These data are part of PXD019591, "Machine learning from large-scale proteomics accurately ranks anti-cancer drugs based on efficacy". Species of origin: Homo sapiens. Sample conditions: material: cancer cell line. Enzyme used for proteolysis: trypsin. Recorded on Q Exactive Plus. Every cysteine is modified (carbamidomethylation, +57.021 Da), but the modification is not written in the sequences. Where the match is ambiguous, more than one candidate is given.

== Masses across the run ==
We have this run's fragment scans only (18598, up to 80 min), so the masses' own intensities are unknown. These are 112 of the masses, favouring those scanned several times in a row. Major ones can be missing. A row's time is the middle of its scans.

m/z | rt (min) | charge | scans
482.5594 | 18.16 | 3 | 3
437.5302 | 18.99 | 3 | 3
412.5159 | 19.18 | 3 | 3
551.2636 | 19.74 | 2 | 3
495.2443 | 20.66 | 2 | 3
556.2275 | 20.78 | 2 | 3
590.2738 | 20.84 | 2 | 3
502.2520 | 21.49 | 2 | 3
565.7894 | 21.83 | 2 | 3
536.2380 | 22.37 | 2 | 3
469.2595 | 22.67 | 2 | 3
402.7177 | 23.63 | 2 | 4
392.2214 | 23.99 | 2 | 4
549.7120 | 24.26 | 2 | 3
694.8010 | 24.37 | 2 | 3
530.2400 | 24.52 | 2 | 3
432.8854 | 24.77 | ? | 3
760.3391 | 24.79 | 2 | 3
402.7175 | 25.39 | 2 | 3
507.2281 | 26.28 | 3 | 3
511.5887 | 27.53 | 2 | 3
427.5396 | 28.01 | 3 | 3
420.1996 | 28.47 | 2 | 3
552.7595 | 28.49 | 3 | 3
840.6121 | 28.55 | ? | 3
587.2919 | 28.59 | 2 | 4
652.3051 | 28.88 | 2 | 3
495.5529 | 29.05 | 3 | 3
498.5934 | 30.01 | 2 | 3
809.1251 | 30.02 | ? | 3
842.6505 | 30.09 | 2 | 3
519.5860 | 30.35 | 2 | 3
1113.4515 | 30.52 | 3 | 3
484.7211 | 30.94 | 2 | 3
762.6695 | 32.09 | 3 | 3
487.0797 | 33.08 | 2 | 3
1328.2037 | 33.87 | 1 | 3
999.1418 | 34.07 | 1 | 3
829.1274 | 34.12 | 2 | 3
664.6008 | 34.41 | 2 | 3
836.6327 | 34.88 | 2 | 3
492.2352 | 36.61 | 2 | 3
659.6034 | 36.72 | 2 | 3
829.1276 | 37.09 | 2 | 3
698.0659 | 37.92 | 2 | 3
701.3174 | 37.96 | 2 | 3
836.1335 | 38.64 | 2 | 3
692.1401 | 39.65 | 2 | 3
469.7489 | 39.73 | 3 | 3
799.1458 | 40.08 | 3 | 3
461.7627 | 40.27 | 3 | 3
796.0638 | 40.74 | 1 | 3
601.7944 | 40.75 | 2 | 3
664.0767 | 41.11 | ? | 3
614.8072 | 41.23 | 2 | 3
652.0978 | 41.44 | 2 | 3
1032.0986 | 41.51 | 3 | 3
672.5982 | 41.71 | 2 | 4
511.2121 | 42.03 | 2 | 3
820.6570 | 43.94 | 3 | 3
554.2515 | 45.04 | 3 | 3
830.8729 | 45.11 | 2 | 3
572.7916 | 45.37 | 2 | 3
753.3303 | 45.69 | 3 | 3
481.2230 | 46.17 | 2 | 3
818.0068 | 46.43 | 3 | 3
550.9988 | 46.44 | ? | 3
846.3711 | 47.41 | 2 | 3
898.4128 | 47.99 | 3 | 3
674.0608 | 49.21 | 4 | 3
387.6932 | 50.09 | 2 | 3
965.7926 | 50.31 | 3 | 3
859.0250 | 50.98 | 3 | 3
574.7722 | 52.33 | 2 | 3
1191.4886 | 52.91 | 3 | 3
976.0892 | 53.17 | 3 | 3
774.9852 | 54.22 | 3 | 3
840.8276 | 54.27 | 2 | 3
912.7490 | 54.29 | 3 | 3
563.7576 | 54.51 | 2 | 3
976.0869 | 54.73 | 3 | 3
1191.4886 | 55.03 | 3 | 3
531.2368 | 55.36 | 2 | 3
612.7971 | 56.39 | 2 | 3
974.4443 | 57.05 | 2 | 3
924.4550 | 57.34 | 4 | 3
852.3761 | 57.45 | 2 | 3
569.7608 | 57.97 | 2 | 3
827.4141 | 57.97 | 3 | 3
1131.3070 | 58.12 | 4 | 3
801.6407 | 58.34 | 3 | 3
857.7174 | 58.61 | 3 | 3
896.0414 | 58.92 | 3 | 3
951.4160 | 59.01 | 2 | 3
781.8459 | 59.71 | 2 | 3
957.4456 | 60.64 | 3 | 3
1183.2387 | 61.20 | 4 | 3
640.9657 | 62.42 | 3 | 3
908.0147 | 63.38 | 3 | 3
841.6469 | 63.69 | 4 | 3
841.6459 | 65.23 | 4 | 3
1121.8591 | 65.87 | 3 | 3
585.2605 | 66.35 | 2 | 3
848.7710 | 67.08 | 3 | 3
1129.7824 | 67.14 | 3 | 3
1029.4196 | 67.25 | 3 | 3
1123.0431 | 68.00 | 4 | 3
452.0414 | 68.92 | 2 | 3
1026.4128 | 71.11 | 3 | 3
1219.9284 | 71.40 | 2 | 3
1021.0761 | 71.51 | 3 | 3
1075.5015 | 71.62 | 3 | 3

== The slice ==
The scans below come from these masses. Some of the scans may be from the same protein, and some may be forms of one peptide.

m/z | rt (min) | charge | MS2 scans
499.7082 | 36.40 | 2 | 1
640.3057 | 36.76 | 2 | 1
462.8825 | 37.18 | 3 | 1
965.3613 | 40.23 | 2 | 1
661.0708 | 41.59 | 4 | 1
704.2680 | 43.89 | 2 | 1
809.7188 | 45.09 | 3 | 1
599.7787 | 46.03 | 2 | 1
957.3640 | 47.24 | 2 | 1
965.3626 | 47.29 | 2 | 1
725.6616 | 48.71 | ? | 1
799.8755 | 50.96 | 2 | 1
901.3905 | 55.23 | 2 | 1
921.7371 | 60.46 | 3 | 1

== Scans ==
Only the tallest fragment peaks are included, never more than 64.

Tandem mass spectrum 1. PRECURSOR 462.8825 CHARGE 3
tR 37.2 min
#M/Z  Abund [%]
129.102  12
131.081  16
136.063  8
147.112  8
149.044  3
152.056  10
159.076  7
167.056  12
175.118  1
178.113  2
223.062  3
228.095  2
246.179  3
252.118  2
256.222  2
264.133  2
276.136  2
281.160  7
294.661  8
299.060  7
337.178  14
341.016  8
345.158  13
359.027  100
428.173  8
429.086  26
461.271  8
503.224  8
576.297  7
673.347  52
Ion assignments: 129.102: y1-H2O+, 131.081: a2+, 147.112: y1+, 159.076: b2+, 228.095: b3-H3PO4+, 246.179: y2+, 252.118: b5-H3PO4++, 337.178: y6++, 428.173: int(PDNT), 461.271: y4+, 503.224: b5-H3PO4+, 576.297: y5+, 673.347: y6+
Best candidate: SAS(ph)M(ox)KLPDNTVK
Conf.: favoured
Competing matches: S(ph)ASM(ox)KLPDNTVK, outside chance
The site of the modification is ambiguous.
From: Ladinin-1 (LAD1, O00515)

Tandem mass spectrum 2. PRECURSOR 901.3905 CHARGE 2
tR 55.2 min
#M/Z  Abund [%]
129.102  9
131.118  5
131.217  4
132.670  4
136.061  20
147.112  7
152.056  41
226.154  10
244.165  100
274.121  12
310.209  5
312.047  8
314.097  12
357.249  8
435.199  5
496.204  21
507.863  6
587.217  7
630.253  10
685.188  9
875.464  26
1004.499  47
Ion assignments: 129.102: y1-H2O+, 147.112: y1+, 226.154: y2-H2O+, 244.165: y2+, 274.121: b2+, 357.249: y3+, 587.217: b5-H3PO4+, 685.188: b5+, 875.464: y8+, 1004.499: y9+
Best candidate: ICS(ph)EDIECSGLTIPK
Conf.: secure
From: Plakophilin-1 (PKP1, Q13835)

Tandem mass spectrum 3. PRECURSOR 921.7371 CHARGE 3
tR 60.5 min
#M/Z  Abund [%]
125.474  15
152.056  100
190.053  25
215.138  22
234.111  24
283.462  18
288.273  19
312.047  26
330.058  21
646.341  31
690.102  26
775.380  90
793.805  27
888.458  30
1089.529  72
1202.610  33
Ion assignments: 215.138: int(TL), 646.341: y6+, 775.380: y7+, 888.458: y8+, 1089.529: y10+, 1202.610: y11+
Best candidate: M(ox)TNNEDSLS(ph)PTSSTLSNLELDAAEK
Conf.: outside chance
Competing matches: M(ox)TNNEDSLSPTS(ph)STLSNLELDAAEK, outside chance; M(ox)TNNEDS(ph)LSPTSSTLSNLELDAAEK, outside chance
The site of the modification is ambiguous.
From: Myocardin-related transcription factor B (MRTFB, Q9ULH7), if the peptide is right

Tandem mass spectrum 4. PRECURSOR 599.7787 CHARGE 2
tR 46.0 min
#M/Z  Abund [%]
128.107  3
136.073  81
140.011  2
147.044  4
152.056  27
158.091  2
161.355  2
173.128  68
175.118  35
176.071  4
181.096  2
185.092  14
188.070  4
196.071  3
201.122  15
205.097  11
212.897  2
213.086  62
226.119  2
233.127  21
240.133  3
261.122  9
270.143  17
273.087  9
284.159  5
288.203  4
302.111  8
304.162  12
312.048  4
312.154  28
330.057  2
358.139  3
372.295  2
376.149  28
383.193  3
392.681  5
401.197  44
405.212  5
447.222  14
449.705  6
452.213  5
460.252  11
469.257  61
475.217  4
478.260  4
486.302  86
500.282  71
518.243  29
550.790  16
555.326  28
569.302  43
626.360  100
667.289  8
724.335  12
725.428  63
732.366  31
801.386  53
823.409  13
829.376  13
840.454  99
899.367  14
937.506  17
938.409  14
Ion assignments: 136.073: immonium Y, 158.091: y1-NH3+, 175.118: y1+, 185.092: int(PD-CO), 213.086: int(PD), 233.127: a2+, 261.122: b2+, 288.203: y2+, 312.154: int(PDV), 358.139: b3-H2O+, 376.149: b3+, 383.193: int(PDVA), 447.222: a4+, 469.257: y9-H3PO4++, 475.217: b4+, 486.302: y4+, 518.243: y9++, 550.790: precursor-H3PO4++, 555.326: y5-H3PO4+, 626.360: y6-H3PO4+, 724.335: y6+, 725.428: y7-H3PO4+, 823.409: y7+, 840.454: y8-H3PO4+, 937.506: y9-H3PO4+
Best candidate: YPDVAS(ph)PTLR
Conf.: secure
From: Neuron navigator 2 (NAV2, Q8IVL1)

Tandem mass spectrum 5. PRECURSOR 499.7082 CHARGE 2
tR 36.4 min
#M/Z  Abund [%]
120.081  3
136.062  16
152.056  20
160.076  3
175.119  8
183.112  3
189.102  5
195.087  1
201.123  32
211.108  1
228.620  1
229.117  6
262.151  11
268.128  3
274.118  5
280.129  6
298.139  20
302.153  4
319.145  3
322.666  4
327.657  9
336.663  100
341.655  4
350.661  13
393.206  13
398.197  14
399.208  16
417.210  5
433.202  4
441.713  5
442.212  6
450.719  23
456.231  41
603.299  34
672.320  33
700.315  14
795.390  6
Ion assignments: 120.081: immonium F, 175.119: y1+, 195.087: int(GH), 201.123: a2+, 211.108: b2-H2O+, 228.620: y4++, 229.117: b2+, 262.151: y2+, 298.139: b3-H3PO4+, 302.153: y5++, 336.663: y6-H3PO4++, 393.206: y7-H3PO4++, 399.208: y3+, 450.719: precursor-H3PO4++, 456.231: y4+, 603.299: y5+, 672.320: y6-H3PO4+
Best candidate: DLS(ph)FGHSR
Conf.: secure
From: Plakophilin-1 (PKP1, Q13835)

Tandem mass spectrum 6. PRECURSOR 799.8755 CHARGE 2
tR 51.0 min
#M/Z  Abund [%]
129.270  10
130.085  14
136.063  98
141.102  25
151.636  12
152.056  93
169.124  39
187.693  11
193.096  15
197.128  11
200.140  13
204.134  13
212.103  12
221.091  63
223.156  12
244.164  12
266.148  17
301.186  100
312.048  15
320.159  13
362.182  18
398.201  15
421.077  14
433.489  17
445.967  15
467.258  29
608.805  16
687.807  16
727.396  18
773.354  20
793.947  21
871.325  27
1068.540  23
Ion assignments: 130.085: y1-NH3+, 193.096: a2+, 204.134: y2+, 221.091: b2+, 301.186: y3+, 320.159: b3+, 467.258: y5-H3PO4+, 1068.540: y11-H3PO4+
Best candidate: GYVLGETSNLPS(ph)PGK
Conf.: probable
From: DNA-dependent metalloprotease SPRTN (SPRTN, Q9H040)

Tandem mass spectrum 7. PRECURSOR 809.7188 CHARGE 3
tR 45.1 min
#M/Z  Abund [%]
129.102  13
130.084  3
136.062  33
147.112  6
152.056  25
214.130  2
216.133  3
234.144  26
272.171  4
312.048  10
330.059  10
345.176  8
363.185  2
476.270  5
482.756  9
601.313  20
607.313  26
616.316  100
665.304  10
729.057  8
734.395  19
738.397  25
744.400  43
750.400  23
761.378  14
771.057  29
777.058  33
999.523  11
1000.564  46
Ion assignments: 129.102: y1-H2O+, 130.084: y1-NH3+, 147.112: y1+, 214.130: b2+, 216.133: y2-H2O+, 234.144: y2+, 345.176: y3-H2O+, 363.185: y3+, 476.270: y4+, 482.756: b9-H3PO4++, 665.304: b12-H3PO4++, 761.378: y13++, 777.058: precursor-H3PO4+++, 1000.564: y9+
Best candidate: GRLPNNSS(ph)RPST(ph)PTINVLESK
Conf.: outside chance
Competing matches: GRLPNNS(ph)SRPST(ph)PTINVLESK, outside chance; GRLPNNSS(ph)RPS(ph)TPTINVLESK, outside chance; GRLPNNS(ph)SRPS(ph)TPTINVLESK, outside chance
The site of the modification is ambiguous.
From: Histone-lysine N-methyltransferase EZH2 (EZH2, Q15910)

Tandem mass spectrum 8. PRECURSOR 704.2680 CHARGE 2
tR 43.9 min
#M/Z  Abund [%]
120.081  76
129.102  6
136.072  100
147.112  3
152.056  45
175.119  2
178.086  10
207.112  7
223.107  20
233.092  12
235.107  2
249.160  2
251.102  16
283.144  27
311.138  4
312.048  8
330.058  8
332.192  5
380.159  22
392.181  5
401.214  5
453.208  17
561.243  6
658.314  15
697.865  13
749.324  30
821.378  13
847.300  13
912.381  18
Ion assignments: 120.081: immonium F, 129.102: y1-H2O+, 147.112: y1+, 207.112: int(SF-CO), 223.107: a2+, 233.092: b2-H2O+, 235.107: int(SF), 251.102: b2+, 283.144: int(FY-CO), 311.138: int(FY), 332.192: y3+, 380.159: b3-H2O+, 401.214: y4-H2O+, 749.324: y7-H3PO4+, 847.300: y7+, 912.381: y8-H3PO4+
Best candidate: YSFYS(ph)TCSGQK
Conf.: uncertain
Competing matches: YSFYST(ph)CSGQK, uncertain; YSFYSTCS(ph)GQK, outside chance
The site of the modification is ambiguous.
From: Plakophilin-1 (PKP1, Q13835)

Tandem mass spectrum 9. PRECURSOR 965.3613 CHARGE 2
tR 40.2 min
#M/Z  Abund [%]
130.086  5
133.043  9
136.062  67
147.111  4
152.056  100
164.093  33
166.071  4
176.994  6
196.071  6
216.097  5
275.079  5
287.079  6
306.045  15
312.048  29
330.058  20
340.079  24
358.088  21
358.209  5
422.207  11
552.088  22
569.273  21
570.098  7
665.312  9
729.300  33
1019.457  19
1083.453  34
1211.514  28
Ion assignments: 130.086: y1-NH3+, 133.043: immonium C(cam), 147.111: y1+, 287.079: b3-H2O+, 358.209: y3-CH4SO+, 422.207: y3+, 569.273: y4+, 665.312: y5-CH4SO+, 729.300: y5+, 1083.453: y9-H3PO4+, 1211.514: y11-H3PO4+
Best candidate: GSCNTTGAGS(ph)DICFM(ox)QK
Conf.: probable
From: Plakophilin-1 (PKP1, Q13835)

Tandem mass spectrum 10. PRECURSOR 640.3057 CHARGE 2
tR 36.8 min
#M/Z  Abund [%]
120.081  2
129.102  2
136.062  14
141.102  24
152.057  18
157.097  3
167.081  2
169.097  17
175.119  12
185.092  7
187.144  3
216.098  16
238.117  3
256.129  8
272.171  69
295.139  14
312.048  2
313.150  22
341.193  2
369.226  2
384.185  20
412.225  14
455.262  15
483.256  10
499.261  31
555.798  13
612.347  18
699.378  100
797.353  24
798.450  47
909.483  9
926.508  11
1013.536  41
Ion assignments: 141.102: a2+, 157.097: int(PS-CO), 167.081: int(PS-H2O), 169.097: b2+, 175.119: y1+, 185.092: int(PS), 216.098: int(SQ), 238.117: b3-H2O+, 256.129: b3+, 272.171: y2+, 295.139: int(PSQ-H2O), 313.150: int(PSQ), 341.193: y3-H3PO4+, 384.185: b4+, 412.225: y4-H3PO4+, 455.262: a5+, 483.256: b5+, 499.261: y5-H3PO4+, 555.798: y11-H3PO4++, 612.347: y6-H3PO4+, 699.378: y7-H3PO4+, 797.353: y7+, 798.450: y8-H3PO4+, 926.508: y9-H3PO4+, 1013.536: y10-H3PO4+
Best candidate: APSQVSISAS(ph)PR
Conf.: secure
From: Neuron navigator 2 (NAV2, Q8IVL1)

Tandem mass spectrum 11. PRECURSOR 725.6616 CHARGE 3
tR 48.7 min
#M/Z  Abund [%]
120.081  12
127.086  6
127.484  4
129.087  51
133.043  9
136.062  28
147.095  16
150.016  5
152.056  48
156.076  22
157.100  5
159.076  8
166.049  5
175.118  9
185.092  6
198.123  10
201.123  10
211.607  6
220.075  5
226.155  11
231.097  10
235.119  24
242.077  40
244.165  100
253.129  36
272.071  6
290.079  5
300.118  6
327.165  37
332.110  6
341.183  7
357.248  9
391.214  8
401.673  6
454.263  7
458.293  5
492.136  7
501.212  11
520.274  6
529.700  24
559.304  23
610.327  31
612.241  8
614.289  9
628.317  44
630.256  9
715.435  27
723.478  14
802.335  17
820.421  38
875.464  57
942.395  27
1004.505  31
Ion assignments: 133.043: immonium C(cam), 159.076: b2+, 226.155: y2-H2O+, 244.165: y2+, 357.248: y3+, 458.293: y4+, 529.700: b9++, 559.304: y10++, 715.435: y7+, 875.464: y8+, 1004.505: y9+
Best candidate: ASSKICS(ph)EDIECSGLTIPK
Conf.: uncertain
Competing matches: ASS(ph)KICSEDIECSGLTIPK, uncertain; AS(ph)SKICSEDIECSGLTIPK, outside chance
The site of the modification is ambiguous.
From: Plakophilin-1 (PKP1, Q13835)

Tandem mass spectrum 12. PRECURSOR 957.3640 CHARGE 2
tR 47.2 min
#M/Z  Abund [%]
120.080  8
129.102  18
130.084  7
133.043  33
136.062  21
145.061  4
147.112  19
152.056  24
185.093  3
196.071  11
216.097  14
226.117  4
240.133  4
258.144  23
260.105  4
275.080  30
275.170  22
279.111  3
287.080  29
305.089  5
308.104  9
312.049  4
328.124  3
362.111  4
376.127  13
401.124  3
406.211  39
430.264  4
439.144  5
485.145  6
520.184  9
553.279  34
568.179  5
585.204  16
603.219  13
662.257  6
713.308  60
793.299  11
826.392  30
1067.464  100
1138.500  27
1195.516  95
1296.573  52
Against scan 9, the neutral mass is about 15.99 Da lighter. Recurring here: that scan's y1+. Shifted by that mass: scan 9's y3+ to 406.211, y4+ to 553.279, y5+ to 713.308.
Ion assignments: 120.080: immonium F, 129.102: y1-H2O+, 130.084: y1-NH3+, 133.043: immonium C(cam), 145.061: b2+, 147.112: y1+, 216.097: int(NT), 258.144: y2-NH3+, 260.105: int(MQ), 275.080: int(CN), 275.170: y2+, 287.080: b3-H2O+, 305.089: b3+, 308.104: int(CF), 362.111: int(SCN), 376.127: int(CNT), 401.124: b4-H2O+, 406.211: y3+, 439.144: int(CFM), 520.184: b5+, 553.279: y4+, 603.219: b6-H2O+, 713.308: y5+, 826.392: y6+, 1067.464: y9-H3PO4+, 1138.500: y10-H3PO4+, 1195.516: y11-H3PO4+, 1296.573: y12-H3PO4+
Best candidate: GSCNTTGAGS(ph)DICFMQK
Conf.: secure
From: Plakophilin-1 (PKP1, Q13835)

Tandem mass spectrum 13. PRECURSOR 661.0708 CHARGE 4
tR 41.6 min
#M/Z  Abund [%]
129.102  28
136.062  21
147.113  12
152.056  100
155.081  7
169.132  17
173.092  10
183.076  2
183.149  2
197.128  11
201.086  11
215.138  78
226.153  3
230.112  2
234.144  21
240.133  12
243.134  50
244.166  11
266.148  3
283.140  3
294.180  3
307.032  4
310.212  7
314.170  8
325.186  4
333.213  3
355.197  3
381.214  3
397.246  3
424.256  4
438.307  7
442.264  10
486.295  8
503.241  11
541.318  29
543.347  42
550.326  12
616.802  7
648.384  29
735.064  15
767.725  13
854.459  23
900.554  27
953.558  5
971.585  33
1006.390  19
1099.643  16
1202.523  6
Ion assignments: 129.102: y1-H2O+, 147.113: y1+, 155.081: int(AT-H2O), 169.132: int(PV-CO), 173.092: int(AT), 183.076: int(EA-H2O), 197.128: int(PV), 201.086: int(EA), 215.138: a2+, 226.153: int(KP), 230.112: int(TQ), 234.144: y2+, 243.134: b2+, 310.212: int(PLV), 314.170: b3+, 325.186: int(PVQ), 333.213: y3+, 397.246: int(PLVS), 438.307: int(KPLV), 442.264: y8-NH3++, 486.295: y9++, 541.318: y10-H2O++, 543.347: y5+, 550.326: y10++, 648.384: y12++, 900.554: y8+, 971.585: y9+, 1099.643: y10+
Best candidate: LEAEEGRNS(ph)LS(ph)PVQATQKPLVSK
Conf.: probable
From: Ladinin-1 (LAD1, O00515)

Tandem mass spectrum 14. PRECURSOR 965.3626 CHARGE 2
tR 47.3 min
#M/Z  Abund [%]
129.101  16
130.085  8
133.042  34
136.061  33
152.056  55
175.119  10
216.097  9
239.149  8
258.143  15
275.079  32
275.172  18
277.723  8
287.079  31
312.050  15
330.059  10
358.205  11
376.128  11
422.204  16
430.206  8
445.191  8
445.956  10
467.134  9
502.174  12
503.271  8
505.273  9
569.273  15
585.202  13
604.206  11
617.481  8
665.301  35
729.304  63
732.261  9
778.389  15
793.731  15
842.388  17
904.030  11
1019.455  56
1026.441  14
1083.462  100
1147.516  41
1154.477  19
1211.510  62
The same precursor as scan 9, but 7 min later. Recurring here: that scan's y3+, y4+ and y5+.
Ion assignments: 129.101: y1-H2O+, 130.085: y1-NH3+, 133.042: immonium C(cam), 216.097: int(NT), 258.143: y2-NH3+, 275.079: int(CN), 275.172: y2+, 287.079: b3-H2O+, 358.205: y3-CH4SO+, 376.128: int(CNT), 422.204: y3+, 502.174: b5-H2O+, 505.273: y4-CH4SO+, 569.273: y4+, 604.206: b6-NH3+, 665.301: y5-CH4SO+, 729.304: y5+, 732.261: b8-NH3+, 778.389: y6-CH4SO+, 842.388: y6+, 1026.441: y8-H3PO4+, 1083.462: y9-H3PO4+, 1211.510: y11-H3PO4+
Best candidate: GSCNTTGAGS(ph)DICFM(ox)QK
Conf.: secure
From: Plakophilin-1 (PKP1, Q13835)

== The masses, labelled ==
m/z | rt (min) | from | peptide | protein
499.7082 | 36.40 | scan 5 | DLS(ph)FGHSR | PKP1
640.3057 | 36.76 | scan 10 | APSQVSISAS(ph)PR | NAV2
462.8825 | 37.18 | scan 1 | SAS(ph)M(ox)KLPDNTVK (site uncertain) | LAD1
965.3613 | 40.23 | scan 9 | GSCNTTGAGS(ph)DICFM(ox)QK | PKP1
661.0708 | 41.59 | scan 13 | LEAEEGRNS(ph)LS(ph)PVQATQKPLVSK | LAD1
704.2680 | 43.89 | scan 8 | YSFYS(ph)TCSGQK (site uncertain) | PKP1
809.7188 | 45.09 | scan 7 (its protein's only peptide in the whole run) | GRLPNNSS(ph)RPST(ph)PTINVLESK (site uncertain) | EZH2 (rests on one peptide)
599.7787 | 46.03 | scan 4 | YPDVAS(ph)PTLR | NAV2
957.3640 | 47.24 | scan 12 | GSCNTTGAGS(ph)DICFMQK | PKP1
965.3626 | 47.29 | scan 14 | GSCNTTGAGS(ph)DICFM(ox)QK | PKP1
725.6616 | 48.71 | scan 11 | ASSKICS(ph)EDIECSGLTIPK (site uncertain) | PKP1
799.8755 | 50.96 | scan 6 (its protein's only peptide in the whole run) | GYVLGETSNLPS(ph)PGK | SPRTN (rests on one peptide)
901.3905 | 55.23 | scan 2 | ICS(ph)EDIECSGLTIPK | PKP1
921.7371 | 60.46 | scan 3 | M(ox)TNNEDSLS(ph)PTSSTLSNLELDAAEK (only a guess) | MRTFB, if the peptide is right

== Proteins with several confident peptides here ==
- Scans 1 and 13: 2 peptides of Ladinin-1 (LAD1, O00515). These scans cover residues 113-135 and 392-403 of its 517 residues.
- Scans 2, 5, 8, 9, 11, 12 and 14: 5 peptides of Plakophilin-1 (PKP1, Q13835). These scans cover residues 133-149, 184-194 and 223-249 of its 747 residues.
- Scans 4 and 10: 2 peptides of Neuron navigator 2 (NAV2, Q8IVL1). These scans cover residues 1314-1323 and 1968-1979 of its 2488 residues.